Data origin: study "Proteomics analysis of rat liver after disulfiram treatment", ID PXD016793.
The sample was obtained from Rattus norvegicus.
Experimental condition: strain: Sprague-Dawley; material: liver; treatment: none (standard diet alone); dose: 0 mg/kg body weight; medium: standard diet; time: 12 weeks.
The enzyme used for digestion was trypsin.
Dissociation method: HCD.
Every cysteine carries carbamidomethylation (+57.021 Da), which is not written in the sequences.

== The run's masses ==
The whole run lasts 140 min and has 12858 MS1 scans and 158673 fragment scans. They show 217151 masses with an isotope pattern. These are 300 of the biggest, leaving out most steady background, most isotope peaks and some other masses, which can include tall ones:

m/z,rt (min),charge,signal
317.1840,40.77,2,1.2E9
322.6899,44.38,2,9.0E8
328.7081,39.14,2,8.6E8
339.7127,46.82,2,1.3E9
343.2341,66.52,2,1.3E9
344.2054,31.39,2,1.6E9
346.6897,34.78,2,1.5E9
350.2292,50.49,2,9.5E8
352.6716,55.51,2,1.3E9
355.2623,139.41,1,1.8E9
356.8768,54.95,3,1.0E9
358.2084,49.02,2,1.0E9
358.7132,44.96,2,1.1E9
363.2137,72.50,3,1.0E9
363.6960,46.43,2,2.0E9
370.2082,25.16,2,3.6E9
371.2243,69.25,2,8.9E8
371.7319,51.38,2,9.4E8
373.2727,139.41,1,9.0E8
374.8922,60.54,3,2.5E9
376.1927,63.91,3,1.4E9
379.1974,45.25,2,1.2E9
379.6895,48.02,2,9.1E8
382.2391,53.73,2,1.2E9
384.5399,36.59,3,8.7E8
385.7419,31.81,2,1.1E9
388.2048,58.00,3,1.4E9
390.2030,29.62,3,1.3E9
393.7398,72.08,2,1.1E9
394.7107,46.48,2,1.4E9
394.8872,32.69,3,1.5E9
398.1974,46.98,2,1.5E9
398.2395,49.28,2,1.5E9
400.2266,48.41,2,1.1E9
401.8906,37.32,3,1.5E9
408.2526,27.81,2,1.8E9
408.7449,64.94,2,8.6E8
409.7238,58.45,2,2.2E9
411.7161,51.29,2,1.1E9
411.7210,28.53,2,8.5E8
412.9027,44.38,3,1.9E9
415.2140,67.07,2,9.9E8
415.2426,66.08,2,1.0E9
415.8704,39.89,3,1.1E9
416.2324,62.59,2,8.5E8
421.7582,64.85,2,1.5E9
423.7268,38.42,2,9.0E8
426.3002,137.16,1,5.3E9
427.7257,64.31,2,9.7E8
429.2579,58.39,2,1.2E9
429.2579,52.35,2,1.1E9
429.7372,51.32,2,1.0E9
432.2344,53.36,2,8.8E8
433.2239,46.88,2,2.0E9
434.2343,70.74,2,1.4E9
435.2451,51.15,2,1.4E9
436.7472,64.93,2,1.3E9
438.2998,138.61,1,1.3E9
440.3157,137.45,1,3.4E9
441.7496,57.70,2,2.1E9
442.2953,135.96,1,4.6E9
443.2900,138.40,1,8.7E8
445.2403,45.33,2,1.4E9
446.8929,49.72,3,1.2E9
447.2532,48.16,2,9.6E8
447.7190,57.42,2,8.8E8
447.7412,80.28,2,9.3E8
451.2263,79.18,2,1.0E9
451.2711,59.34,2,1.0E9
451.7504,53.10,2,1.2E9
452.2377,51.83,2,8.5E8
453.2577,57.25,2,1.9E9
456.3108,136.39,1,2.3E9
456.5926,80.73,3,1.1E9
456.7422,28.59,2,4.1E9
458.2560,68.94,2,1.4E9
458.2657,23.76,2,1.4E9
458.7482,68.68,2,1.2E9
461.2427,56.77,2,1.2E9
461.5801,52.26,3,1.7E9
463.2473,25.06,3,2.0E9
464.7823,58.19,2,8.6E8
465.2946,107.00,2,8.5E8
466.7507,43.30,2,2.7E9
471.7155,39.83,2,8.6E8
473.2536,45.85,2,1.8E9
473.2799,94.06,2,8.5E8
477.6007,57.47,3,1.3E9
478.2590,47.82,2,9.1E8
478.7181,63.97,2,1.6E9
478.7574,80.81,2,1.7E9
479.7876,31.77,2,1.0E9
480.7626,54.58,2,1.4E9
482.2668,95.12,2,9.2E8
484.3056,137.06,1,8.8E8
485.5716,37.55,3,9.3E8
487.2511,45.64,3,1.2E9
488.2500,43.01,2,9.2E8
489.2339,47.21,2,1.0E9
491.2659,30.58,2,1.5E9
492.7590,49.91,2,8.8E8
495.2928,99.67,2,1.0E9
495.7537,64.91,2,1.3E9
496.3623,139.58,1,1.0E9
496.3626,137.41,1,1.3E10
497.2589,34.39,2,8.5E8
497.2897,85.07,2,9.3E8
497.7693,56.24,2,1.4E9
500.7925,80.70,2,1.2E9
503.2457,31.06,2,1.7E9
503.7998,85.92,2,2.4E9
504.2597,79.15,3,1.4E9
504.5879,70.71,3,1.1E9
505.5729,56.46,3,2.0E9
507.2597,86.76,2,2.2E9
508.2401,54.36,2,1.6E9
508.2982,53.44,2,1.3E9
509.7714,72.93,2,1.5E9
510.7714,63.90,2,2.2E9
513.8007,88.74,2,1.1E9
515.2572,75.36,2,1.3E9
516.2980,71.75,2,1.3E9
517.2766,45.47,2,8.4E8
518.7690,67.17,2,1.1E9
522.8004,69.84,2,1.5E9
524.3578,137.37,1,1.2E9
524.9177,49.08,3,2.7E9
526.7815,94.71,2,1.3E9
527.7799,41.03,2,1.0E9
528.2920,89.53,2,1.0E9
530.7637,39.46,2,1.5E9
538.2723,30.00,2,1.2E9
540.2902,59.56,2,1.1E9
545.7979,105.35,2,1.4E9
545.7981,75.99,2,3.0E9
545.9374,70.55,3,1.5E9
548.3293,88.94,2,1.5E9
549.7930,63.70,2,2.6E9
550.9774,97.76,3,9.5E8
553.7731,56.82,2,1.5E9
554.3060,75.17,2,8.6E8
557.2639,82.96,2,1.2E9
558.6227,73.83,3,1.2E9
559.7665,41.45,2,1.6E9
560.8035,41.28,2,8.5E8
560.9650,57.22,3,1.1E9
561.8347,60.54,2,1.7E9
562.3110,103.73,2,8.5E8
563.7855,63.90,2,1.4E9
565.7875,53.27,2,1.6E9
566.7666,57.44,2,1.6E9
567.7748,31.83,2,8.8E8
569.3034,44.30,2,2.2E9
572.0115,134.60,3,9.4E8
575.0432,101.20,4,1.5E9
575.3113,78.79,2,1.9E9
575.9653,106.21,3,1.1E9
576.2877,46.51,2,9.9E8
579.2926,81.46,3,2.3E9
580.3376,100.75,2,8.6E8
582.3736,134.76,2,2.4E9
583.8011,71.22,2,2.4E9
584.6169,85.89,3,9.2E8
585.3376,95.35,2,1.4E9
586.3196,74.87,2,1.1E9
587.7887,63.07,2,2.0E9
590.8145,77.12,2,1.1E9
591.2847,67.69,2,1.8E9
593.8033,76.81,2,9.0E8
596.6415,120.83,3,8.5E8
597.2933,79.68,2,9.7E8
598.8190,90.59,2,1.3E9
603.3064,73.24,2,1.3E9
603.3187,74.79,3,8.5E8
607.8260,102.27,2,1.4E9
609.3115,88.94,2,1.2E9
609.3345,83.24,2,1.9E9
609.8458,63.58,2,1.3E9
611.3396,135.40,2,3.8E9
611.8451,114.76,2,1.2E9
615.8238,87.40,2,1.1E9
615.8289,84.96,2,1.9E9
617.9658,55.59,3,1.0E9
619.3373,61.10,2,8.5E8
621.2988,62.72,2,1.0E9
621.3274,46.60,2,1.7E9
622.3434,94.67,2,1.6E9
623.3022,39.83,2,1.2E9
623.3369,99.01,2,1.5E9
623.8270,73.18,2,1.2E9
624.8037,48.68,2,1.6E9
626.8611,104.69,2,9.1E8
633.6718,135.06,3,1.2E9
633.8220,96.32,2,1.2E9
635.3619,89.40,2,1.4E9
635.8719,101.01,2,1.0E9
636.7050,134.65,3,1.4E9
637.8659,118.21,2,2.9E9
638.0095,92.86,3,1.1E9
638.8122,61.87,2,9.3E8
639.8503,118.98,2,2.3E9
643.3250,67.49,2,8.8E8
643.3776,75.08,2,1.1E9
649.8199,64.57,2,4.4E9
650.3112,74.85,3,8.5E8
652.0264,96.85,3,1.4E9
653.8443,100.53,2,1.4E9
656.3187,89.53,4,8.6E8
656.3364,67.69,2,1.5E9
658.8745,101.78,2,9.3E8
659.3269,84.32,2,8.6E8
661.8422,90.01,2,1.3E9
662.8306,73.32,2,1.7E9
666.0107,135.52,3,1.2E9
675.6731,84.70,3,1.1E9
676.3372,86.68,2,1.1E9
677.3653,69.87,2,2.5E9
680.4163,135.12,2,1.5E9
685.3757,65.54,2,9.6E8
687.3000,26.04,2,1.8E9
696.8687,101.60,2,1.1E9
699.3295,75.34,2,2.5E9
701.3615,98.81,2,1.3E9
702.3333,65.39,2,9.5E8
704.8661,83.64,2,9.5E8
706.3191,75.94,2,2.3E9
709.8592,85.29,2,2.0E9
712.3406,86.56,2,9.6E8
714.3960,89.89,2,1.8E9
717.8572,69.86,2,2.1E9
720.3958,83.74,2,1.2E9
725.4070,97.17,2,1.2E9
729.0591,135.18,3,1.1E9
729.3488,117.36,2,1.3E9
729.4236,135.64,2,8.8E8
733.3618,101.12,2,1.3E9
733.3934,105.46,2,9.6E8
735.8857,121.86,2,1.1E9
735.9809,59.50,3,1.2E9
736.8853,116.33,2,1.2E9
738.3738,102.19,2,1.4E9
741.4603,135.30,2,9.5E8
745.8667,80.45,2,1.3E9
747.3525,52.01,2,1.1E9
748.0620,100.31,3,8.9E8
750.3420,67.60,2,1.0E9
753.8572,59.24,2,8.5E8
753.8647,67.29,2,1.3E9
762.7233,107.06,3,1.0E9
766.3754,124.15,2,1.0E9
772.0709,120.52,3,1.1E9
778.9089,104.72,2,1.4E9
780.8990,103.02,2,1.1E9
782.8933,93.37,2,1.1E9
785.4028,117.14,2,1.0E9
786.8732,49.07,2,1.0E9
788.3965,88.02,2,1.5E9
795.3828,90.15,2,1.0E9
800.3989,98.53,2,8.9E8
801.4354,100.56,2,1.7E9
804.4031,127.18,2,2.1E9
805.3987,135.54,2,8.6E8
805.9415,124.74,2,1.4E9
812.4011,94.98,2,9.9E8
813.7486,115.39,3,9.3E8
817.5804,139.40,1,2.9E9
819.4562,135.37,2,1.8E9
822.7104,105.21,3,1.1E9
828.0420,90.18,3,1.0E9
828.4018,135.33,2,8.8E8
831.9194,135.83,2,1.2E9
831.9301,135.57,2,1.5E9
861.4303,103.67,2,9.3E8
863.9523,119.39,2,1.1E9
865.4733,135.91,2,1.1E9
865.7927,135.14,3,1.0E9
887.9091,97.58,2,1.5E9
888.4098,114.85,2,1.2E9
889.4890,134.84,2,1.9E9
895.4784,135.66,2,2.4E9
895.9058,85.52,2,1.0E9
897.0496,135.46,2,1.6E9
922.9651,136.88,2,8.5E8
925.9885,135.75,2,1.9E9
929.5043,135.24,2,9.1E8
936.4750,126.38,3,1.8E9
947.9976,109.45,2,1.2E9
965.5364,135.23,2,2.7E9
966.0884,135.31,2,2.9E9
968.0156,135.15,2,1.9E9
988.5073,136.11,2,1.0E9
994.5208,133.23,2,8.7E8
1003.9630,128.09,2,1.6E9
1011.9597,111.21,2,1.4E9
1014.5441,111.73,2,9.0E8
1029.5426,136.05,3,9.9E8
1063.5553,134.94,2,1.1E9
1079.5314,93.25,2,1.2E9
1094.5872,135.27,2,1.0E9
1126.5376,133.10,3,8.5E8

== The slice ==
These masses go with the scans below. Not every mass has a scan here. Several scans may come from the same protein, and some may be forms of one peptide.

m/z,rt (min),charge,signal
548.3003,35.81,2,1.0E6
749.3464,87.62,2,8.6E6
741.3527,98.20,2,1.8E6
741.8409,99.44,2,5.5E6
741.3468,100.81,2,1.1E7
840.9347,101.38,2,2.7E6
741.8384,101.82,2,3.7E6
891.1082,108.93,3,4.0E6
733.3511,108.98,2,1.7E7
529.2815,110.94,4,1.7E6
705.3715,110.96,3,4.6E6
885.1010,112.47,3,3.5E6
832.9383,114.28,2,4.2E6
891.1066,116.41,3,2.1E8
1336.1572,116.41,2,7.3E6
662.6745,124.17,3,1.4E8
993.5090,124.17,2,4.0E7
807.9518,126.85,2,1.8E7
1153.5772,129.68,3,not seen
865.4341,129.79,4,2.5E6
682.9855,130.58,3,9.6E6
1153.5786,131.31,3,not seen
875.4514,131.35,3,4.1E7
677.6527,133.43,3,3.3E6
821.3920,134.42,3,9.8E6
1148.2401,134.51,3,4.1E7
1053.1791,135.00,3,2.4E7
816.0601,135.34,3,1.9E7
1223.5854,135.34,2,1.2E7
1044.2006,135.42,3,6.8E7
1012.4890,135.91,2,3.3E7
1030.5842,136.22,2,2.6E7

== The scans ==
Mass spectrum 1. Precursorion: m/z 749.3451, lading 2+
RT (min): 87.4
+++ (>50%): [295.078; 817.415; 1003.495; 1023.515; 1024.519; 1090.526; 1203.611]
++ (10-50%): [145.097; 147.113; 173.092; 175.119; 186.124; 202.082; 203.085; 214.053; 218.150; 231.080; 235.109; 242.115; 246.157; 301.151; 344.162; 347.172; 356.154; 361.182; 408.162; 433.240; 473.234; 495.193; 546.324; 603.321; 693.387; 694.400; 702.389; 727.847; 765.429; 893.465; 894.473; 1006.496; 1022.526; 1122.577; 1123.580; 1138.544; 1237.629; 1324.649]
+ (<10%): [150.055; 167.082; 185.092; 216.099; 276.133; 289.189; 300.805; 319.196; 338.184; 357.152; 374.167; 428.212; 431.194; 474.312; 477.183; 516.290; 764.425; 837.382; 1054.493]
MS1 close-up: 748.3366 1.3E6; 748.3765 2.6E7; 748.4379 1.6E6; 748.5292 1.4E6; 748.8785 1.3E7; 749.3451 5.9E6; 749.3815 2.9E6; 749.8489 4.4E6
Putative peptide: M(ox)M(ox)LSWDVSNGVAR (near certain, 99%)
Protein: Urocanate hydratase (Uroc1, D3ZIC2)
Fragment annotation:
175.119 → y1
246.157 → y2
516.290 → y5
603.321 → y6
702.389 → y7
817.415 → y8
1003.495 → y9
1090.526 → y10
1203.611 → y11
295.078 → b2
408.162 → b3
495.193 → b4
231.080 → b2-CH4SO
344.162 → b3-CH4SO
431.194 → b4-CH4SO
477.183 → b4-H2O
301.151 → VSN internal
Probable co-eluting peptide: TASNVEEAFINTAK/2 at m/z 747.88, with y1 147.113, b2 173.092, y2 218.150, y3 319.196, b4 374.167, y4 433.240, b5 473.234, y5 546.324, y7 764.425

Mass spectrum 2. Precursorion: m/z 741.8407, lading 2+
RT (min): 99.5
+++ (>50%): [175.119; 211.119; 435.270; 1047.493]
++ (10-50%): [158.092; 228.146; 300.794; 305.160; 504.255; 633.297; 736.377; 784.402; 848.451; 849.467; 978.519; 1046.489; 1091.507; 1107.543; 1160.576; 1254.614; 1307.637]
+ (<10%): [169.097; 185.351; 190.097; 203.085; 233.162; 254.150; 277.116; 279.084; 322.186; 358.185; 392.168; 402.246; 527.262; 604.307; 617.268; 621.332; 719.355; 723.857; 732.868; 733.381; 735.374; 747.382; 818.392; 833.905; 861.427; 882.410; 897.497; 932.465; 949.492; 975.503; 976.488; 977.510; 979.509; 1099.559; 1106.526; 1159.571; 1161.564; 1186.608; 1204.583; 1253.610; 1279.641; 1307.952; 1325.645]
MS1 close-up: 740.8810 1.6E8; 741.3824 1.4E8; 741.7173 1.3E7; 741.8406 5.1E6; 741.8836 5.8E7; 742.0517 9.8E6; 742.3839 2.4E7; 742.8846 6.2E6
Putative peptide: M(ox)MLSWDVSN(deam)GVAR (likely, 65%) / MM(ox)LSWDVSN(deam)GVAR (long shot, 30%)
Positional isomers that this scan does not fully resolve.
Protein: Urocanate hydratase (Uroc1, D3ZIC2)
Fragment annotation, taking the likeliest candidate:
175.119 → y1
402.246 → y4
604.307 → y6
818.392 → y8
1091.507 → y10
1204.583 → y11
279.084 → b2
392.168 → b3
158.092 → y1-NH3
228.146 → y2-H2O
1186.608 → y11-H2O

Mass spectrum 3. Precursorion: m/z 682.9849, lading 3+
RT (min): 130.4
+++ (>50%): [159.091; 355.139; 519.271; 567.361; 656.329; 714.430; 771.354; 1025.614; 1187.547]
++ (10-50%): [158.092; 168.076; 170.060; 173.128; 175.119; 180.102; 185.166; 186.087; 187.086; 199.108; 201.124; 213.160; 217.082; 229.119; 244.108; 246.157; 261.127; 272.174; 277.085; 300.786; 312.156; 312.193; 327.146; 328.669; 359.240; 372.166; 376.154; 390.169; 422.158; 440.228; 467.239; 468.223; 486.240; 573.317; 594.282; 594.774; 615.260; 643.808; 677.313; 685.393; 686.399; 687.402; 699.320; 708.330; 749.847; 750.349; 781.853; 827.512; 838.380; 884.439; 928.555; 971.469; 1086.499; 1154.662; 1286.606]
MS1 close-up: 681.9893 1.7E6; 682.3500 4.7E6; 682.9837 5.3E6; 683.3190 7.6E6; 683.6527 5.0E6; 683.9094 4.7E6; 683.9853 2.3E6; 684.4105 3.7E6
Putative peptide: QGWLM(ox)EVTDSLDHCIAR (near certain, 99%)
Protein: Urocanate hydratase (Uroc1, D3ZIC2)
Fragment annotation:
175.119 → y1
246.157 → y2
359.240 → y3
519.271 → y4
656.329 → y5
328.669 → y5^2
771.354 → y6
884.439 → y7
971.469 → y8
486.240 → y8^2
1086.499 → y9
1187.547 → y10
594.282 → y10^2
1286.606 → y11
643.808 → y11^2
708.330 → y12^2
781.853 → y13^2
838.380 → y14^2
186.087 → b2
372.166 → b3
699.320 → y12-H2O^2
749.847 → y13-CH4SO^2
168.076 → b2-H2O
355.139 → b3-NH3
467.239 → b4-H2O
468.223 → b4-NH3
615.260 → b5-NH3
158.092 → a2
677.313 → precursor-NH3^3
173.128 → VT-CO internal
201.124 → VT internal
217.082 → TD internal
229.119 → EV internal
244.108 → GW internal
261.127 → LM(ox) internal
277.085 → M(ox)E internal
376.154 → M(ox)EV internal
390.169 → LM(ox)E internal
159.091 → W immonium
750.349 → y13-CH4SO^2 iso1

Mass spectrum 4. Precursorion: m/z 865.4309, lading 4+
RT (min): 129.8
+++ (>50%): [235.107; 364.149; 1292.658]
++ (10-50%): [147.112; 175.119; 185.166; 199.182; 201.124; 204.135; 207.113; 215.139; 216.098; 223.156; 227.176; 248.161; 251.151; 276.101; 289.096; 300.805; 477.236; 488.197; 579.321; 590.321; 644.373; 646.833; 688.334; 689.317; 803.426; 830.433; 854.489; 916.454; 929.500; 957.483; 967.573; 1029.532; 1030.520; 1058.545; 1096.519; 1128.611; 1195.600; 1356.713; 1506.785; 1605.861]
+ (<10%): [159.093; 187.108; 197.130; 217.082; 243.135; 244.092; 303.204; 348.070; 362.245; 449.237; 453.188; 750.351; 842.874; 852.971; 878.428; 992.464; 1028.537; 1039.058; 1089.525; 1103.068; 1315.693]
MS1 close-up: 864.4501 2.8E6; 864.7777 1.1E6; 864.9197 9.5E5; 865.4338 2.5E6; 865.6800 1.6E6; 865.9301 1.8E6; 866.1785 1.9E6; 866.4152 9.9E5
Putative peptide: AYEIICQTM(ox)QENSGLVVTLPHEVADEQVLR (near certain, 99%)
Protein: Urocanate hydratase (Uroc1, D3ZIC2)
Fragment annotation:
175.119 → y1
644.373 → y5
830.433 → y7
929.500 → y8
1058.545 → y9
1195.600 → y10
1292.658 → y11
646.833 → y11^2
1506.785 → y13
1605.861 → y14
803.426 → y14^2
852.971 → y15^2
1103.068 → y20^2
235.107 → b2
364.149 → b3
477.236 → b4
590.321 → b5
750.351 → b6
207.113 → a2
449.237 → a4
197.130 → TL-H2O internal
199.182 → II-CO internal
201.124 → VT internal
215.139 → TL internal
216.098 → EN-CO internal
227.176 → II internal
243.135 → EI internal
244.092 → EN internal
276.101 → M(ox)Q internal
289.096 → CQ internal

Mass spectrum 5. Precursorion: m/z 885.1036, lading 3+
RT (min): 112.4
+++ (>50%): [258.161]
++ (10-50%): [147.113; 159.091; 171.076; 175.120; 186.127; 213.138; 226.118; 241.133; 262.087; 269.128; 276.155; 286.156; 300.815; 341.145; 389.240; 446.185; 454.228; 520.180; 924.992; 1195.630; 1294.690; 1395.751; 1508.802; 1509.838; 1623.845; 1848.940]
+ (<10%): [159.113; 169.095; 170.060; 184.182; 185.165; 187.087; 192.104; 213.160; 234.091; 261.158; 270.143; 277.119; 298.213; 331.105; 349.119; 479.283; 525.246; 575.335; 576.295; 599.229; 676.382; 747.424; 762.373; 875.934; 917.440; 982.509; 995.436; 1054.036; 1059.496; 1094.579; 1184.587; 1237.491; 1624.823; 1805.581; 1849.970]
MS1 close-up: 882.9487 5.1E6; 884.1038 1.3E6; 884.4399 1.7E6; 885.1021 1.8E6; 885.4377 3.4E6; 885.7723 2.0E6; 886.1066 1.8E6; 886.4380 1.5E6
Putative peptide: WVCTSGNPQDLTVTD(-h2o)HLATSVLEK (likely, 80%) / WVCTSGNPQDLTVT(-h2o)DHLATSVLEK (long shot, 5%)
Positional isomers that this scan does not fully resolve.
Protein: Urocanate hydratase (Uroc1, D3ZIC2)
Fragment annotation, taking the likeliest candidate:
147.113 → y1
276.155 → y2
389.240 → y3
575.335 → y5
676.382 → y6
747.424 → y7
1094.579 → y10
1195.630 → y11
1294.690 → y12
1395.751 → y13
1508.802 → y14
1623.845 → y15
1848.940 → y17
924.992 → y17^2
1054.036 → y20^2
1184.587 → y22^2
286.156 → b2
446.185 → b3
258.161 → a2
185.165 → VL-CO internal
213.160 → VL internal
226.118 → PQ internal
234.091 → CT-CO internal
262.087 → CT internal
331.105 → CTS-H2O internal
341.145 → PQD internal
349.119 → CTS internal
454.228 → PQDL internal
159.091 → W immonium

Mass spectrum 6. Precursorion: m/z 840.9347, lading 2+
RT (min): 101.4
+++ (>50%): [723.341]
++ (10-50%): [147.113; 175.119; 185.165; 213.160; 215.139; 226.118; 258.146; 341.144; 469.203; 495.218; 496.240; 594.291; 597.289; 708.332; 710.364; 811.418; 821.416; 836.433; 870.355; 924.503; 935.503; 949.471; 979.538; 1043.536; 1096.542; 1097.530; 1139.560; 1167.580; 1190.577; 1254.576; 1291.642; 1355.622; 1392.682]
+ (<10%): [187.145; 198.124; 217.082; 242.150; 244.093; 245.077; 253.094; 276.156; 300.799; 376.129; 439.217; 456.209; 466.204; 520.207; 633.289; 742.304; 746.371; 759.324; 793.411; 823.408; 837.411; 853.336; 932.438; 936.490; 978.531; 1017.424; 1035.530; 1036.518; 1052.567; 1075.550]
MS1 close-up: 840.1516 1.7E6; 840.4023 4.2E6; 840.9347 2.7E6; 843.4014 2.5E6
Putative peptide: LVITN(deam)GM(ox)VIPNYSSR (near certain, 99%)
Protein: Urocanate hydratase (Uroc1, D3ZIC2)
Fragment annotation:
175.119 → y1
723.341 → y6
836.433 → y7
935.503 → y8
1139.560 → y10
1254.576 → y11
1355.622 → y12
213.160 → b2
746.371 → b7
495.218 → y4-NH3
1075.550 → y10-CH4SO
1190.577 → y11-CH4SO
185.165 → a2

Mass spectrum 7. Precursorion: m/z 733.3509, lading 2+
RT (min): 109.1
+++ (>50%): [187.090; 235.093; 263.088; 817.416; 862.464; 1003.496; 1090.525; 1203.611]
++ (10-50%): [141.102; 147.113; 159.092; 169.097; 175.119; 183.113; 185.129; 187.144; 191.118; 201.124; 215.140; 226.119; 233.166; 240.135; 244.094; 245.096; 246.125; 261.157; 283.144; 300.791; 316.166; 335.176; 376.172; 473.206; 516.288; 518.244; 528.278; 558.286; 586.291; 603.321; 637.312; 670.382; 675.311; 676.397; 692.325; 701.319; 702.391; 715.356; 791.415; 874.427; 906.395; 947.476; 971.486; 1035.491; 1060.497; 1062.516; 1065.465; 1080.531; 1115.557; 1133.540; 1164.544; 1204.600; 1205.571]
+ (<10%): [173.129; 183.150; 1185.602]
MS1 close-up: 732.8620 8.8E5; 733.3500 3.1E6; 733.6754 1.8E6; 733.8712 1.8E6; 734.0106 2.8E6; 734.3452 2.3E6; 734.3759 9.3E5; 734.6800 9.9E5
Compared with scan 1, this peptide measures about 31.99 Da lighter. Shared peaks include that scan's y1, y5, y6, y7, y8, y9, y10 and y11. Shifted by that mass: that scan's b2 to 263.088, b3 to 376.172.
Putative peptide: MMLSWDVSNGVAR (near certain, 99%)
Protein: Urocanate hydratase (Uroc1, D3ZIC2)
Fragment annotation:
175.119 → y1
516.288 → y5
603.321 → y6
702.391 → y7
817.416 → y8
1003.496 → y9
1090.525 → y10
1203.611 → y11
263.088 → b2
376.172 → b3
586.291 → y6-NH3
1185.602 → y11-H2O
235.093 → a2
173.129 → LS-CO internal
183.113 → LS-H2O internal
201.124 → LS internal
518.244 → MLSW internal
159.092 → W immonium

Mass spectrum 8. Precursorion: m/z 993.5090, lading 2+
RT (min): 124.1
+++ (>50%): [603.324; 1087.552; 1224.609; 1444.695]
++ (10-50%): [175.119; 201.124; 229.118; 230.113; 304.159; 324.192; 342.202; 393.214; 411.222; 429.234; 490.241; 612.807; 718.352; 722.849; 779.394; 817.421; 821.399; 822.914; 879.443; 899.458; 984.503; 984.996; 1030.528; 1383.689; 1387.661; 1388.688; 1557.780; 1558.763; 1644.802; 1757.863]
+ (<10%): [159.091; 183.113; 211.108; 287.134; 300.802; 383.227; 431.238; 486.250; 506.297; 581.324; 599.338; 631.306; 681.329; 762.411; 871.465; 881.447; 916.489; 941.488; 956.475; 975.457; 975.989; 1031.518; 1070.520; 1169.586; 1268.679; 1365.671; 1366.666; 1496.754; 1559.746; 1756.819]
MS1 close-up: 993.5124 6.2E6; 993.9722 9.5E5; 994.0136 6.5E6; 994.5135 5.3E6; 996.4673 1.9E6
Putative peptide: EVLSLGYHGNVVDLWER (near certain, 99%)
Protein: Urocanate hydratase (Uroc1, D3ZIC2)
Fragment annotation:
175.119 → y1
304.159 → y2
490.241 → y3
603.324 → y4
718.352 → y5
817.421 → y6
916.489 → y7
1030.528 → y8
1087.552 → y9
1224.609 → y10
612.807 → y10^2
1387.661 → y11
1444.695 → y12
722.849 → y12^2
1557.780 → y13
779.394 → y13^2
1644.802 → y14
822.914 → y14^2
879.443 → y15^2
229.118 → b2
342.202 → b3
429.234 → b4
599.338 → b6
762.411 → b7
899.458 → b8
956.475 → b9
1070.520 → b10
1169.586 → b11
1268.679 → b12
1383.689 → b13
1496.754 → b14
287.134 → y2-NH3
211.108 → b2-H2O
324.192 → b3-H2O
411.222 → b4-H2O
581.324 → b6-H2O
881.447 → b8-H2O
1365.671 → b13-H2O
1366.666 → b13-NH3
201.124 → a2
871.465 → a8
984.503 → precursor-H2O^2
984.996 → precursor-NH3^2
159.091 → W immonium

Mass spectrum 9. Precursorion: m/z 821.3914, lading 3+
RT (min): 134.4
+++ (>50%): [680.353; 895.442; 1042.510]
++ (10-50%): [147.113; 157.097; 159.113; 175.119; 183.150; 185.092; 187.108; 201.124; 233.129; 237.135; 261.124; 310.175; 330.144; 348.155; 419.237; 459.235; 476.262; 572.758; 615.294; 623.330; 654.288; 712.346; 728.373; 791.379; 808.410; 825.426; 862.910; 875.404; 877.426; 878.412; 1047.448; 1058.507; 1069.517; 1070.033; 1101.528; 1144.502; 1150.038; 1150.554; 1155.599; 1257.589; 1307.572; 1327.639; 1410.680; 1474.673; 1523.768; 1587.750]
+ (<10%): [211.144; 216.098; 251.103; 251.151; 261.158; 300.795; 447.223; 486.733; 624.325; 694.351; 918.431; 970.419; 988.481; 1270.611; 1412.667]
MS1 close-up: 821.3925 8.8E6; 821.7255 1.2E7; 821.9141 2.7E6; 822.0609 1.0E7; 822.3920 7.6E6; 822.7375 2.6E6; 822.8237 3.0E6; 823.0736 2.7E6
Putative peptide: YPSYVQHIM(ox)GDIFSQGFGPFR (near certain, 99%)
Protein: Urocanate hydratase (Uroc1, D3ZIC2)
Fragment annotation:
175.119 → y1
419.237 → y3
476.262 → y4
623.330 → y5
680.353 → y6
808.410 → y7
895.442 → y8
1042.510 → y9
1155.599 → y10
1270.611 → y11
1327.639 → y12
1474.673 → y13
1587.750 → y14
862.910 → y15^2
1101.528 → y19^2
1150.038 → y20^2
261.124 → b2
348.155 → b3
875.404 → b7
988.481 → b8
1307.572 → b11
654.288 → b11^2
459.235 → y4-NH3
791.379 → y7-NH3
877.426 → y8-H2O
878.412 → y8-NH3
1410.680 → y13-CH4SO
1523.768 → y14-CH4SO
918.431 → y16-NH3^2
330.144 → b3-H2O
233.129 → a2
157.097 → PS-CO internal
185.092 → PS internal
216.098 → SQ internal
251.103 → SY internal
251.151 → HI internal
261.158 → IF internal
447.223 → PSYV internal

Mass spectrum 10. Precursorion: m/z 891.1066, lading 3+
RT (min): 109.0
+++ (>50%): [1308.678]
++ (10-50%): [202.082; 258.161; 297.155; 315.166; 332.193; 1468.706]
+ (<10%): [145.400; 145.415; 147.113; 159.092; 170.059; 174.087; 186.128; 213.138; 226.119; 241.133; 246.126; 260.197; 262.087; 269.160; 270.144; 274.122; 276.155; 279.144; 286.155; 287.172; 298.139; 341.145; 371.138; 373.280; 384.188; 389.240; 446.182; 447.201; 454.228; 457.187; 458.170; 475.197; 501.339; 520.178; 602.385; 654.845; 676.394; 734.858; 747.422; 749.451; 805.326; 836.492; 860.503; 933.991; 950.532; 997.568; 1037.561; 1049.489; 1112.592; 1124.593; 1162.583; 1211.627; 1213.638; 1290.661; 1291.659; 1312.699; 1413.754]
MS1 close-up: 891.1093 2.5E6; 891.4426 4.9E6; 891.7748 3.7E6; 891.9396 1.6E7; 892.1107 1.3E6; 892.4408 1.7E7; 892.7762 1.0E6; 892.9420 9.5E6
Putative peptide: WVCTSGNPQDLTVTDHLATSVLEK (near certain, 99%)
Protein: Urocanate hydratase (Uroc1, D3ZIC2)
Fragment annotation:
147.113 → y1
276.155 → y2
389.240 → y3
676.394 → y6
747.422 → y7
860.503 → y8
997.568 → y9
1112.592 → y10
1213.638 → y11
1312.699 → y12
1413.754 → y13
933.991 → y17^2
286.155 → b2
446.182 → b3
805.326 → b7
258.161 → a2
159.092 → W immonium

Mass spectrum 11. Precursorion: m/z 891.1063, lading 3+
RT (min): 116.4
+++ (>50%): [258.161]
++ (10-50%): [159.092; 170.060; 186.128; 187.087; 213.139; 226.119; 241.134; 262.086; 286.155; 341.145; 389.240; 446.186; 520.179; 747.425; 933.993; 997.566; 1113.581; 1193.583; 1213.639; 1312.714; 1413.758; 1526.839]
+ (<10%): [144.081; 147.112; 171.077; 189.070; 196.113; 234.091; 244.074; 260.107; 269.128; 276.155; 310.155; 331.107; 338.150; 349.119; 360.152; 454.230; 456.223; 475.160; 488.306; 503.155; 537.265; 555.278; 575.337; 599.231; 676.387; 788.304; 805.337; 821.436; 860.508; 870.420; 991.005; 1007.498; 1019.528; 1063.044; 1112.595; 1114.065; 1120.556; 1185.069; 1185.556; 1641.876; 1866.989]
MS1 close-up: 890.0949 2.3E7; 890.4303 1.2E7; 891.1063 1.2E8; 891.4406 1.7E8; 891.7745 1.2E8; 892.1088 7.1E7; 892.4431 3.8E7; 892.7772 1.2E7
Same precursor as scan 10, but 7 min later. Shared peaks include scan 10's y7, y8, y9, y10, y11, y12, y13 and y17^2.
Putative peptide: WVCTSGNPQDLTVTDHLATSVLEK (near certain, 99%)
Protein: Urocanate hydratase (Uroc1, D3ZIC2)
Fragment annotation:
147.112 → y1
276.155 → y2
389.240 → y3
488.306 → y4
575.337 → y5
676.387 → y6
747.425 → y7
860.508 → y8
997.566 → y9
1112.595 → y10
1213.639 → y11
1312.714 → y12
1413.758 → y13
1526.839 → y14
1641.876 → y15
821.436 → y15^2
1866.989 → y17
933.993 → y17^2
991.005 → y18^2
1019.528 → y19^2
1063.044 → y20^2
1193.583 → y22^2
286.155 → b2
446.186 → b3
805.337 → b7
1185.069 → y22-NH3^2
788.304 → b7-NH3
258.161 → a2
226.119 → PQ internal
234.091 → CT-CO internal
244.074 → CT-H2O internal
260.107 → VC internal
262.086 → CT internal
331.107 → CTS-H2O internal
341.145 → PQD internal
349.119 → CTS internal
360.152 → TSGN internal
454.230 → PQDL internal
555.278 → PQDLT internal
159.092 → W immonium

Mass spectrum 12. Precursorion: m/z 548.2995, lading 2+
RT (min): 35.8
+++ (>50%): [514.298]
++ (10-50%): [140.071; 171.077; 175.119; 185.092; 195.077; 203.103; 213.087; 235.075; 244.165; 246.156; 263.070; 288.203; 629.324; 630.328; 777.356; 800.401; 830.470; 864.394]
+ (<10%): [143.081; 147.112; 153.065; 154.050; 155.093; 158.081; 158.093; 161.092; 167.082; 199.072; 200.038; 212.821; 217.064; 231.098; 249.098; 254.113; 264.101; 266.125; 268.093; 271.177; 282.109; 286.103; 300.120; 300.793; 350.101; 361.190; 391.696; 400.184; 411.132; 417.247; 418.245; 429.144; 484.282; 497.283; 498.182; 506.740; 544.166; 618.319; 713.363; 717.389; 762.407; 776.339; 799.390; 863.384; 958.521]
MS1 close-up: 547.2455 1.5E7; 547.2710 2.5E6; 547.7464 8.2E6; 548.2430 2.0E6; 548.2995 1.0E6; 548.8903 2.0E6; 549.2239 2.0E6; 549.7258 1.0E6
Putative peptide: HQLVVGSQ(deam)AR (very likely, 95%)
Protein: Urocanate hydratase (Uroc1, D3ZIC2)
Fragment annotation:
175.119 → y1
246.156 → y2
618.319 → y6
717.389 → y7
830.470 → y8
266.125 → b2
158.093 → y1-NH3
249.098 → b2-NH3

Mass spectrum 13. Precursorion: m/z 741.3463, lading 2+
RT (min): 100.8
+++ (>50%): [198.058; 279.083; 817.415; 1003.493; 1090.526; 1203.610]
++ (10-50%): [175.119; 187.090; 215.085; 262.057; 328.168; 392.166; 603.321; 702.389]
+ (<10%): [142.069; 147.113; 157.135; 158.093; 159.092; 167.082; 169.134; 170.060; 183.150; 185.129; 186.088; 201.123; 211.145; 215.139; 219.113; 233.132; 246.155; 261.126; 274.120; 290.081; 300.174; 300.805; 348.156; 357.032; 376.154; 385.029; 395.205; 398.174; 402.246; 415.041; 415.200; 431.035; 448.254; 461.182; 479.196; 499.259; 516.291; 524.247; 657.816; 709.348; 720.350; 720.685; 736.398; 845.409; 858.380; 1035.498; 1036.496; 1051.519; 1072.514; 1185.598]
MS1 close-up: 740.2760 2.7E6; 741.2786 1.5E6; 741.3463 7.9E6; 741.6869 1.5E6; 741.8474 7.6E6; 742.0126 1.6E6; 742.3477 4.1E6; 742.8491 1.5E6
Relative to scan 1, the neutral mass is about 16.00 Da lighter. The peaks in common include scan 1's y2, y5, y6, y7, y8, y9, y10 and y11. Moved by the same mass: that scan's b2 to 279.083, b3 to 392.166, b4 to 479.196.
Putative peptide: MM(ox)LSWDVSNGVAR (likely, 80%) / M(ox)MLSWDVSNGVAR (long shot, 20%)
Positional isomers that this scan does not fully resolve.
Protein: Urocanate hydratase (Uroc1, D3ZIC2)
Fragment annotation, taking the likeliest candidate:
175.119 → y1
246.155 → y2
402.246 → y4
516.291 → y5
603.321 → y6
702.389 → y7
817.415 → y8
1003.493 → y9
1090.526 → y10
1203.610 → y11
279.083 → b2
392.166 → b3
479.196 → b4
158.093 → y1-NH3
499.259 → y5-NH3
1072.514 → y10-H2O
1185.598 → y11-H2O
215.085 → b2-CH4SO
328.168 → b3-CH4SO
415.200 → b4-CH4SO
709.348 → precursor-CH4SO^2
201.123 → LS internal
233.132 → M(ox)L-CO internal
261.126 → M(ox)L internal
274.120 → SW internal
348.156 → M(ox)LS internal
159.092 → W immonium

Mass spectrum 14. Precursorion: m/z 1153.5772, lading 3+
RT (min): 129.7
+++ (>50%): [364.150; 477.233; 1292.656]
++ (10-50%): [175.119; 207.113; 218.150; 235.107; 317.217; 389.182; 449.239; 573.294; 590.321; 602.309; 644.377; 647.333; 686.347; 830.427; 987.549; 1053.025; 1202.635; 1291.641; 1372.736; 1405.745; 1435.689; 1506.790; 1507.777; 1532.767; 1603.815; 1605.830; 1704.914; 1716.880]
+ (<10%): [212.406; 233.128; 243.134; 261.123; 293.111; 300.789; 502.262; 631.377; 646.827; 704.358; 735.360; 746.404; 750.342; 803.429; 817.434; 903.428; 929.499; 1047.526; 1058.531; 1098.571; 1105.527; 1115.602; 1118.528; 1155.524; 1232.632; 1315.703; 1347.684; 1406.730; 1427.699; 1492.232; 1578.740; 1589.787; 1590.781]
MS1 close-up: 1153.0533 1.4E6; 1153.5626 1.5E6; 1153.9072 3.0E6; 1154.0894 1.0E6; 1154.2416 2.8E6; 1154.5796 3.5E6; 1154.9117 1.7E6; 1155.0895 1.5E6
Same neutral mass as scan 4, at another charge and at about the same time. Recurring here: that scan's y7, y8, y9, y11, y11^2, y13, y14 and y14^2.
Putative peptide: AYEIICQTM(ox)QENSGLVVTLPHEVADEQVLR (very likely, 90%)
Protein: Urocanate hydratase (Uroc1, D3ZIC2)
Fragment annotation:
175.119 → y1
644.377 → y5
830.427 → y7
929.499 → y8
1058.531 → y9
1292.656 → y11
646.827 → y11^2
1405.745 → y12
1506.790 → y13
1605.830 → y14
803.429 → y14^2
1704.914 → y15
235.107 → b2
364.150 → b3
477.233 → b4
590.321 → b5
750.342 → b6
1603.815 → y28-H2O^2
207.113 → a2
449.239 → a4
243.134 → EI internal
293.111 → YE internal

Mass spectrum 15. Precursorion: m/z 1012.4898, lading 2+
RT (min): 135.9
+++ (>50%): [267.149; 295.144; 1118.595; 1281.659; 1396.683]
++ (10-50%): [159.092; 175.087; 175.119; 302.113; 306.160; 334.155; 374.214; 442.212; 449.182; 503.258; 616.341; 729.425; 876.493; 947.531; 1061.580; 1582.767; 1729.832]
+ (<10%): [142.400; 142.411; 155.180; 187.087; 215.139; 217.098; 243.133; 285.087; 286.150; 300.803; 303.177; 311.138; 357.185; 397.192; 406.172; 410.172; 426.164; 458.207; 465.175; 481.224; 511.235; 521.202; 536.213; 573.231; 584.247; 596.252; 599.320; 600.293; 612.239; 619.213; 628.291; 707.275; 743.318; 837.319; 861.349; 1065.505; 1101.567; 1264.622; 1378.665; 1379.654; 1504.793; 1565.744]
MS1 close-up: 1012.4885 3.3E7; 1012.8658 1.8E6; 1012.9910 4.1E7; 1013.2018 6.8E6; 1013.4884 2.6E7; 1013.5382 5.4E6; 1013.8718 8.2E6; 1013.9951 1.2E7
Putative peptide: FFFWDYGNAFLLEAQR (near certain, 99%)
Protein: Urocanate hydratase (Uroc1, D3ZIC2)
Fragment annotation:
175.119 → y1
303.177 → y2
374.214 → y3
503.258 → y4
616.341 → y5
729.425 → y6
876.493 → y7
947.531 → y8
1061.580 → y9
1118.595 → y10
1281.659 → y11
1396.683 → y12
1582.767 → y13
1729.832 → y14
295.144 → b2
442.212 → b3
628.291 → b4
743.318 → b5
286.150 → y2-NH3
357.185 → y3-NH3
599.320 → y5-NH3
1101.567 → y10-NH3
1264.622 → y11-NH3
1378.665 → y12-H2O
1379.654 → y12-NH3
1565.744 → y13-NH3
267.149 → a2
600.293 → a4
215.139 → LE-CO internal
243.133 → LE internal
302.113 → WD internal
306.160 → FW-CO internal
334.155 → FW internal
406.172 → YGNA internal
449.182 → FWD internal
465.175 → WDY internal
481.224 → FFW internal
596.252 → FFWD internal
159.092 → W immonium

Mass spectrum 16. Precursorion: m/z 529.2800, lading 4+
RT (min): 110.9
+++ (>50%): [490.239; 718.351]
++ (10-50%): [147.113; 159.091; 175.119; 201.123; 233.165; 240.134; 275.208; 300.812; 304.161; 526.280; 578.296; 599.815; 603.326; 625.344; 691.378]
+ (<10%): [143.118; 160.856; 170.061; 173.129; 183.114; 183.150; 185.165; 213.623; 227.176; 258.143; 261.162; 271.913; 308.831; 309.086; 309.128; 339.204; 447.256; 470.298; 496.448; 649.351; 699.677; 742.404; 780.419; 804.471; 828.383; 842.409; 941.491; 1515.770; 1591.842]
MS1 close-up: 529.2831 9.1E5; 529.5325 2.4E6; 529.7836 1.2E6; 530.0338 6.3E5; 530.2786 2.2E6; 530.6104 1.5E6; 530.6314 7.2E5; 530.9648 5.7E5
Compared with scan 8, the neutral mass is about 128.09 Da heavier. Shared peaks include that scan's y1, y2, y3, y4 and y5. Shifted by that mass: scan 8's b3 to 470.298 (b4 here).
Putative peptide: KEVLSLGYHGNVVDLWER (near certain, 99%)
Protein: Urocanate hydratase (Uroc1, D3ZIC2)
Fragment annotation:
175.119 → y1
304.161 → y2
490.239 → y3
603.326 → y4
718.351 → y5
258.143 → b2
470.298 → b4
599.815 → b11^2
649.351 → b12^2
240.134 → b2-H2O
339.204 → b3-H2O
173.129 → LS-CO internal
183.114 → LS-H2O internal
201.123 → LS internal
309.128 → HGN internal
159.091 → W immonium

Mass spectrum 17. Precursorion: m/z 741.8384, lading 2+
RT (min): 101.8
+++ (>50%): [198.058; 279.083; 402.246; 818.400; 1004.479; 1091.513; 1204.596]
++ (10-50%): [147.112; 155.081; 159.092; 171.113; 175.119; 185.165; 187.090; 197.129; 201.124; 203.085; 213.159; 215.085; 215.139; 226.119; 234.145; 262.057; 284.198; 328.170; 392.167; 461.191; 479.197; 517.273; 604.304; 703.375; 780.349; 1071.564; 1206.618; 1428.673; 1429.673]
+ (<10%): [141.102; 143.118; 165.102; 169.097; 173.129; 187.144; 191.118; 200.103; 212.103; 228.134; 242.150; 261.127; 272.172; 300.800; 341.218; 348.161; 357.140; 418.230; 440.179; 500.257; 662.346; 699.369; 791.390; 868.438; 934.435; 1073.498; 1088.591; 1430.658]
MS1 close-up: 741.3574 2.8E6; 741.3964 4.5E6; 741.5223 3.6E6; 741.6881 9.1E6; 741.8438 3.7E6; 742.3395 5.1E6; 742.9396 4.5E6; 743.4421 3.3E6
Putative peptide: MM(ox)LSWDVSN(deam)GVAR (likely, 75%) / M(ox)MLSWDVSN(deam)GVAR (long shot, 20%)
Positional isomers that this scan does not fully resolve.
Protein: Urocanate hydratase (Uroc1, D3ZIC2)
Fragment annotation, taking the likeliest candidate:
175.119 → y1
402.246 → y4
517.273 → y5
604.304 → y6
703.375 → y7
818.400 → y8
1004.479 → y9
1091.513 → y10
1204.596 → y11
279.083 → b2
392.167 → b3
479.197 → b4
1073.498 → y10-H2O
215.085 → b2-CH4SO
328.170 → b3-CH4SO
461.191 → b4-H2O
143.118 → VA-CO internal
171.113 → VA internal
173.129 → LS-CO internal
201.124 → LS internal
228.134 → GVA internal
261.127 → M(ox)L internal
348.161 → M(ox)LS internal
159.092 → W immonium

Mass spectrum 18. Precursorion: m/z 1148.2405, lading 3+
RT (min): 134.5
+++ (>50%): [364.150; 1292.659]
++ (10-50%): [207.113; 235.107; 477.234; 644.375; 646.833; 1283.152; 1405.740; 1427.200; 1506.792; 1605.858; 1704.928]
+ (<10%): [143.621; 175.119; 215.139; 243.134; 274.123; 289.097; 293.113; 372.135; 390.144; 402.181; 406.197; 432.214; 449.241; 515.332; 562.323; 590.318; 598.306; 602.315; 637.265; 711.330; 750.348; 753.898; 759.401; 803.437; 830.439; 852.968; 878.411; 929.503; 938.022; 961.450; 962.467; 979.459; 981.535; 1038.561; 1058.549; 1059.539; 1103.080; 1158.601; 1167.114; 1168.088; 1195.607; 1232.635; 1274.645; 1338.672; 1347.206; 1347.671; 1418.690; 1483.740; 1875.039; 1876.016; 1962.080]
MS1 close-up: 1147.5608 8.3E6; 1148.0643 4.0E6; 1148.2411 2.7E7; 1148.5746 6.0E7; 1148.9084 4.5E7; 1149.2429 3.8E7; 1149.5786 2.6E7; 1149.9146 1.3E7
Compared with scan 4, this peptide measures about 15.99 Da lighter. Recurring here: that scan's y10, y11, y11^2, y13, y14, y14^2, y15^2 and y20^2.
Putative peptide: AYEIICQTMQENSGLVVTLPHEVADEQVLR (near certain, 99%)
Protein: Urocanate hydratase (Uroc1, D3ZIC2)
Fragment annotation:
175.119 → y1
515.332 → y4
644.375 → y5
759.401 → y6
830.439 → y7
929.503 → y8
1058.549 → y9
1195.607 → y10
598.306 → y10^2
1292.659 → y11
646.833 → y11^2
1405.740 → y12
1506.792 → y13
753.898 → y13^2
1605.858 → y14
803.437 → y14^2
1704.928 → y15
852.968 → y15^2
1875.039 → y17
938.022 → y17^2
1962.080 → y18
981.535 → y18^2
1038.561 → y19^2
1103.080 → y20^2
1167.114 → y21^2
1232.635 → y22^2
1283.152 → y23^2
1427.200 → y25^2
1483.740 → y26^2
235.107 → b2
364.150 → b3
477.234 → b4
590.318 → b5
750.348 → b6
878.411 → b7
979.459 → b8
1274.645 → y11-H2O
1158.601 → y21-NH3^2
1338.672 → y24-NH3^2
1418.690 → y25-NH3^2
961.450 → b8-H2O
207.113 → a2
449.241 → a4
562.323 → a5
215.139 → TL internal
243.134 → EI internal
274.123 → IC internal
289.097 → CQ internal
293.113 → YE internal
372.135 → CQT-H2O internal
390.144 → CQT internal
402.181 → ICQ internal
406.197 → YEI internal

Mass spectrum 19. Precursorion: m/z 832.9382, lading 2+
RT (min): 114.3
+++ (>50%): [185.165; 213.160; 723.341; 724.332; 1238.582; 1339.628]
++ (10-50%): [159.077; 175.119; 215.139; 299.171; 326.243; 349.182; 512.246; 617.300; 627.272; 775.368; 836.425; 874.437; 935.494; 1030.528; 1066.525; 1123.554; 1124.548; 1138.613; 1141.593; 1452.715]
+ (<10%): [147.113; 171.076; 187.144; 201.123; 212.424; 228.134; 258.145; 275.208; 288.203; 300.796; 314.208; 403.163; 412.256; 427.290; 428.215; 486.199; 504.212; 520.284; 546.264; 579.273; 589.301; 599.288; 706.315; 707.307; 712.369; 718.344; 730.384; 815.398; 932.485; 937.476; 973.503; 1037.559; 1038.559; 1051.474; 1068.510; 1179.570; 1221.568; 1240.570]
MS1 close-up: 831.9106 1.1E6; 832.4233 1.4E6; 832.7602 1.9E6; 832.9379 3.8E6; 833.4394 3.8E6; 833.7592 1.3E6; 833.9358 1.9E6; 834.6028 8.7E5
Against scan 6, this peptide measures about 15.99 Da lighter. Recurring here: that scan's b2, y1, y6, y7 and y8. Shifted by that mass: scan 6's b7 to 730.384, y10 to 1123.554, y11 to 1238.582, y12 to 1339.628.
Putative peptide: LVITN(deam)GMVIPNYSSR (near certain, 98%)
Protein: Urocanate hydratase (Uroc1, D3ZIC2)
Fragment annotation:
175.119 → y1
349.182 → y3
512.246 → y4
723.341 → y6
836.425 → y7
935.494 → y8
1066.525 → y9
1123.554 → y10
1238.582 → y11
1339.628 → y12
1452.715 → y13
213.160 → b2
326.243 → b3
427.290 → b4
730.384 → b7
706.315 → y6-NH3
718.344 → y13-NH3^2
712.369 → b7-H2O
185.165 → a2
187.144 → IT-CO internal
215.139 → IT internal
314.208 → VIT internal
403.163 → N(deam)GMV internal
1124.548 → y10 iso1

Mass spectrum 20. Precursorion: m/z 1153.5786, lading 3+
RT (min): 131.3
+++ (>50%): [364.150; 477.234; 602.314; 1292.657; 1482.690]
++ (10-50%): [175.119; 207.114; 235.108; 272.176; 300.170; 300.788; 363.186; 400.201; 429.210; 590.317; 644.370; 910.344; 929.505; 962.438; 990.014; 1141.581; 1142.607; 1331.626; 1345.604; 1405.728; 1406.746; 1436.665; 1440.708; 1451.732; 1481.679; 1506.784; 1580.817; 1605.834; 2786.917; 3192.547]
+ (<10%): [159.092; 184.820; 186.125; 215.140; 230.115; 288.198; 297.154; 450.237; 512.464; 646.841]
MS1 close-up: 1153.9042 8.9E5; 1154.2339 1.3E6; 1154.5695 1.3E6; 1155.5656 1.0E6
Same precursor as scan 14, but 2 min later. The peaks in common include that scan's y1, y5, y8, y11, y11^2, y12, y13 and y14.
Putative peptide: AYEIICQTM(ox)QENSGLVVTLPHEVADEQVLR (very likely, 90%)
Protein: Urocanate hydratase (Uroc1, D3ZIC2)
Fragment annotation:
175.119 → y1
288.198 → y2
644.370 → y5
929.505 → y8
1292.657 → y11
646.841 → y11^2
1405.728 → y12
1506.784 → y13
1605.834 → y14
235.108 → b2
364.150 → b3
477.234 → b4
590.317 → b5
962.438 → b8-NH3
207.114 → a2
215.140 → TL internal
230.115 → QT internal

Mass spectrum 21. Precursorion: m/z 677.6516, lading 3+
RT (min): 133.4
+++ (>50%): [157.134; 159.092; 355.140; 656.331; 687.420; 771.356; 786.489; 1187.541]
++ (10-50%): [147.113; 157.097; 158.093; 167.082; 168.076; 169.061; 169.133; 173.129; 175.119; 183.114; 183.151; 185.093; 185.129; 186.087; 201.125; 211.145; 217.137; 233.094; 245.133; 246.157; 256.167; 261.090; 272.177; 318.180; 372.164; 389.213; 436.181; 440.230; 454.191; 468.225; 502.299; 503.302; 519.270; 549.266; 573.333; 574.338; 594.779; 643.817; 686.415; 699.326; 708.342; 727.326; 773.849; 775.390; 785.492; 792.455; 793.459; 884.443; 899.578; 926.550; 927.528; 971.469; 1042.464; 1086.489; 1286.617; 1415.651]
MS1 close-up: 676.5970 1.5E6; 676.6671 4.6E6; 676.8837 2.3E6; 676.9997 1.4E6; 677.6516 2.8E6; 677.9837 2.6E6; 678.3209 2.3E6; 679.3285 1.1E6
Compared with scan 3, this peptide measures about 16.00 Da lighter. Shared peaks include that scan's y6, y7, y8, y9, y10, y11, y11^2 and y12^2. Shifted by that mass, divided by the ion's charge: that scan's y13^2 to 773.849.
Putative peptide: QGWLMEVTDSLDHCIAR (near certain, 99%)
Protein: Urocanate hydratase (Uroc1, D3ZIC2)
Fragment annotation:
175.119 → y1
246.157 → y2
519.270 → y4
656.331 → y5
771.356 → y6
884.443 → y7
971.469 → y8
1086.489 → y9
1187.541 → y10
1286.617 → y11
643.817 → y11^2
1415.651 → y12
708.342 → y12^2
773.849 → y13^2
186.087 → b2
372.164 → b3
699.326 → y12-H2O^2
168.076 → b2-H2O
169.061 → b2-NH3
355.140 → b3-NH3
468.225 → b4-NH3
727.326 → b6-H2O
1042.464 → b9-H2O
158.093 → a2
157.134 → IA-CO internal
173.129 → VT-CO internal
183.114 → VT-H2O internal
185.129 → IA internal
201.125 → VT internal
217.137 → LM-CO internal
233.094 → ME-CO internal
245.133 → LM internal
261.090 → ME internal
159.092 → W immonium

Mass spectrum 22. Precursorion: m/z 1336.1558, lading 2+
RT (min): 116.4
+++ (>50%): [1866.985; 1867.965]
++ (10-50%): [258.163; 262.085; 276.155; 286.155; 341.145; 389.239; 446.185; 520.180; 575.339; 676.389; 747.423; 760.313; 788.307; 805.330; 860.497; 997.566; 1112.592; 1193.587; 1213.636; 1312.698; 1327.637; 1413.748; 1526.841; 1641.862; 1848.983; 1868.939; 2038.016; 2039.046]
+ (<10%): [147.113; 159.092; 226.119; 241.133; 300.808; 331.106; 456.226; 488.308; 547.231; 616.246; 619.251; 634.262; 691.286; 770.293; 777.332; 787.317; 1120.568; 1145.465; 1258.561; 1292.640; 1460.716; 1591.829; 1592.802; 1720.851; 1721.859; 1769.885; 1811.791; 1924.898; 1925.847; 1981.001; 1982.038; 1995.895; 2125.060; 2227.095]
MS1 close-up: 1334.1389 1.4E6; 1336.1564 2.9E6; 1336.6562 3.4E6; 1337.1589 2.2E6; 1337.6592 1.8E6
Same neutral mass as scan 11, at another charge and at about the same time. The peaks in common include that scan's y10, y11, y12, y13, y14, y15, y17 and y22^2.
Putative peptide: WVCTSGNPQDLTVTDHLATSVLEK (near certain, 99%)
Protein: Urocanate hydratase (Uroc1, D3ZIC2)
Fragment annotation:
147.113 → y1
276.155 → y2
389.239 → y3
488.308 → y4
575.339 → y5
676.389 → y6
747.423 → y7
860.497 → y8
997.566 → y9
1112.592 → y10
1213.636 → y11
1312.698 → y12
1413.748 → y13
1526.841 → y14
1641.862 → y15
1866.985 → y17
1981.001 → y18
2038.016 → y19
2125.060 → y20
1193.587 → y22^2
286.155 → b2
446.185 → b3
547.231 → b4
634.262 → b5
691.286 → b6
805.330 → b7
1145.465 → b10
1258.561 → b11
1811.791 → b16
1924.898 → b17
1995.895 → b18
1848.983 → y17-H2O
616.246 → b5-H2O
787.317 → b7-H2O
788.307 → b7-NH3
258.163 → a2
777.332 → a7
1327.637 → precursor-NH3^2
226.119 → PQ internal
262.085 → CT internal
341.145 → PQD internal
159.092 → W immonium

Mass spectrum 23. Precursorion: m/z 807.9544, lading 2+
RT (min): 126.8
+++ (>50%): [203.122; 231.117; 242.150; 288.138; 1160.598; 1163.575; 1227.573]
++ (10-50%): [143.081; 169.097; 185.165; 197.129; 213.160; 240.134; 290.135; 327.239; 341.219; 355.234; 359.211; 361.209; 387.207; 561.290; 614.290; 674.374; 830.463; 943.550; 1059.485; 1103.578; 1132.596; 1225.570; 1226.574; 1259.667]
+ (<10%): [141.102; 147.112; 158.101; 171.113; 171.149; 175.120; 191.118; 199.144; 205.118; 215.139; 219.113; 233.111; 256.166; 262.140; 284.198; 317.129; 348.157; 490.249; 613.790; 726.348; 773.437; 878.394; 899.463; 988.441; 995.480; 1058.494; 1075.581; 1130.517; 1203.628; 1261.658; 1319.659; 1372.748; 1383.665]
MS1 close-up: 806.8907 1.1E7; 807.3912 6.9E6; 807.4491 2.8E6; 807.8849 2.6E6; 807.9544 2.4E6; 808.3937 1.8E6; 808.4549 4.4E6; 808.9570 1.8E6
Putative peptide: AAVIVGCIGVIAEVDK at M+1 (near certain, 99%)
Protein: Urocanate hydratase (Uroc1, D3ZIC2)
Fragment annotation:
147.112 → y1
262.140 → y2
361.209 → y3
490.249 → y4
561.290 → y5
674.374 → y6
773.437 → y7
830.463 → y8
943.550 → y9
1103.578 → y10
1160.598 → y11
1259.667 → y12
1372.748 → y13
143.081 → b2
242.150 → b3
355.234 → b4
327.239 → a4
284.198 → AVI internal
317.129 → VGC internal
341.219 → GVIA internal

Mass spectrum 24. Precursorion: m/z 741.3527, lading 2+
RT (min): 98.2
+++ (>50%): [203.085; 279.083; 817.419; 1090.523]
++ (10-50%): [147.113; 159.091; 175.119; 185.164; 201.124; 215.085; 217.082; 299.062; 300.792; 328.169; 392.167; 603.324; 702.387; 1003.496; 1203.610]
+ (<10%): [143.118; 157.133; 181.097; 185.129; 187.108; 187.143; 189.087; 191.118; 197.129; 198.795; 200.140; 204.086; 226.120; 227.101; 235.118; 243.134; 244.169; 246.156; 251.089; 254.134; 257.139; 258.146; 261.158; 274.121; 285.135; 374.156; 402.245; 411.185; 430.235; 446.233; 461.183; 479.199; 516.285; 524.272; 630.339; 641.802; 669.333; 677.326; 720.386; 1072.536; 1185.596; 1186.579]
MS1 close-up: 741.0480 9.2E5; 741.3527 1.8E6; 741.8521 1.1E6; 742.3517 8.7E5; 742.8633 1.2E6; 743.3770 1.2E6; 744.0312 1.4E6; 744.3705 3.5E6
Against scan 1, this peptide measures about 15.98 Da lighter. Shared peaks include that scan's y2, y5, y6, y7, y8, y9, y10 and y11. Shifted by that mass: that scan's b3 to 392.167, b4 to 479.199.
Putative peptide: MM(ox)LSWDVSNGVAR (toss-up, 50%) / M(ox)MLSWDVSNGVAR (toss-up, 40%)
Positional isomers that this scan does not fully resolve.
Protein: Urocanate hydratase (Uroc1, D3ZIC2)
Fragment annotation, taking the likeliest candidate:
175.119 → y1
246.156 → y2
402.245 → y4
516.285 → y5
603.324 → y6
702.387 → y7
817.419 → y8
1003.496 → y9
1090.523 → y10
1203.610 → y11
279.083 → b2
392.167 → b3
479.199 → b4
1185.596 → y11-H2O
1186.579 → y11-NH3
215.085 → b2-CH4SO
328.169 → b3-CH4SO
374.156 → b3-H2O
251.089 → a2
187.108 → VS internal
201.124 → LS internal
274.121 → SW internal
159.091 → W immonium

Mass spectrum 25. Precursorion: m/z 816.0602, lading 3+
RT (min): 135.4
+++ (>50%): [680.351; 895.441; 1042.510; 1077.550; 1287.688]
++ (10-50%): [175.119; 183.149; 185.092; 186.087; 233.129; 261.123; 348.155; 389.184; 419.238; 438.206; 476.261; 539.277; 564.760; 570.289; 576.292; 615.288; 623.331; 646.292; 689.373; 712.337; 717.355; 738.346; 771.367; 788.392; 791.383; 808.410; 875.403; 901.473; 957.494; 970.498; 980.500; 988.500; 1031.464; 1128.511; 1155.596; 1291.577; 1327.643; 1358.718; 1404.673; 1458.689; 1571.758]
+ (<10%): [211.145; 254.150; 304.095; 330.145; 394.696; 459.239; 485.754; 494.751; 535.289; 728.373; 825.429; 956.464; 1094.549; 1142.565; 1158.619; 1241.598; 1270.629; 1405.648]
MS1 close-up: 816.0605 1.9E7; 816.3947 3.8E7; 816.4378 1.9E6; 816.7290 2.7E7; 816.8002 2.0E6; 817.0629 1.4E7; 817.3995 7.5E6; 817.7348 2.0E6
Compared with scan 9, this peptide measures about 15.99 Da lighter. The peaks in common include that scan's y5, y6, y7, y8, y9, y10, y11 and y12. Moved by the same mass, divided by the ion's charge: scan 9's b11 to 1291.577, b11^2 to 646.292, y13 to 1458.689, y14 to 1571.758.
Putative peptide: YPSYVQHIMGDIFSQGFGPFR (near certain, 99%)
Protein: Urocanate hydratase (Uroc1, D3ZIC2)
Fragment annotation:
175.119 → y1
419.238 → y3
476.261 → y4
623.331 → y5
680.351 → y6
808.410 → y7
895.441 → y8
1042.510 → y9
1155.596 → y10
1270.629 → y11
1327.643 → y12
1458.689 → y13
1571.758 → y14
261.123 → b2
348.155 → b3
738.346 → b6
875.403 → b7
438.206 → b7^2
494.751 → b8^2
1291.577 → b11
646.292 → b11^2
1404.673 → b12
459.239 → y4-NH3
791.383 → y7-NH3
330.145 → b3-H2O
233.129 → a2
185.092 → PS internal
186.087 → QG internal
304.095 → MGD internal
712.337 → PSYVQH internal

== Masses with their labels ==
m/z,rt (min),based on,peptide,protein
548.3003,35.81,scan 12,HQLVVGSQ(deam)AR,Uroc1
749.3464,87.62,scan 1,M(ox)M(ox)LSWDVSNGVAR,Uroc1
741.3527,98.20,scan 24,MM(ox)LSWDVSNGVAR (site uncertain),Uroc1
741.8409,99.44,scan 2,M(ox)MLSWDVSN(deam)GVAR (site uncertain),Uroc1
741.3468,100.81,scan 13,MM(ox)LSWDVSNGVAR (site uncertain),Uroc1
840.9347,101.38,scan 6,LVITN(deam)GM(ox)VIPNYSSR,Uroc1
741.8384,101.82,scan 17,MM(ox)LSWDVSN(deam)GVAR (site uncertain),Uroc1
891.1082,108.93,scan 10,WVCTSGNPQDLTVTDHLATSVLEK,Uroc1
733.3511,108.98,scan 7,MMLSWDVSNGVAR,Uroc1
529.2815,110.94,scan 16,KEVLSLGYHGNVVDLWER,Uroc1
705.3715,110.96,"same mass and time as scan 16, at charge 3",KEVLSLGYHGNVVDLWER,Uroc1
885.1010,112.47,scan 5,WVCTSGNPQDLTVTD(-h2o)HLATSVLEK (site uncertain),Uroc1
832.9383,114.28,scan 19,LVITN(deam)GMVIPNYSSR,Uroc1
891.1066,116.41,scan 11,WVCTSGNPQDLTVTDHLATSVLEK,Uroc1
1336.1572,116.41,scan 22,WVCTSGNPQDLTVTDHLATSVLEK,Uroc1
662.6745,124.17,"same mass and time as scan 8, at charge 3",EVLSLGYHGNVVDLWER,Uroc1
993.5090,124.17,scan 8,EVLSLGYHGNVVDLWER,Uroc1
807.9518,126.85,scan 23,AAVIVGCIGVIAEVDK at M+1,Uroc1
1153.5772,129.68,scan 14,AYEIICQTM(ox)QENSGLVVTLPHEVADEQVLR,Uroc1
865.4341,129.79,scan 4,AYEIICQTM(ox)QENSGLVVTLPHEVADEQVLR,Uroc1
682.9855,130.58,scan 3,QGWLM(ox)EVTDSLDHCIAR,Uroc1
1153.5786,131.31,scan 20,AYEIICQTM(ox)QENSGLVVTLPHEVADEQVLR,Uroc1
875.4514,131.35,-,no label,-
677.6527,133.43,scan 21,QGWLMEVTDSLDHCIAR,Uroc1
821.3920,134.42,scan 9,YPSYVQHIM(ox)GDIFSQGFGPFR,Uroc1
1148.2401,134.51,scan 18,AYEIICQTMQENSGLVVTLPHEVADEQVLR,Uroc1
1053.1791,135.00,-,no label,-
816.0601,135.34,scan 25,YPSYVQHIMGDIFSQGFGPFR,Uroc1
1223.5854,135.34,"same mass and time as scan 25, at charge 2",YPSYVQHIMGDIFSQGFGPFR,Uroc1
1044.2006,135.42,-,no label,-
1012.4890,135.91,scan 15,FFFWDYGNAFLLEAQR,Uroc1
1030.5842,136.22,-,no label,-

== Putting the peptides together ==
- Scans 1, 2, 3, 4, 5, 6, 7, 8, 9, 10, 11, 12, 13, 14, 15, 16, 17, 18, 19, 20, 21, 22, 23, 24 and 25: 11 peptides of Urocanate hydratase (Uroc1, D3ZIC2). These scans cover residues 174-188, 259-274, 283-299, 307-324, 398-413, 430-474, 501-510, 621-633 and 642-671 of its 676 residues.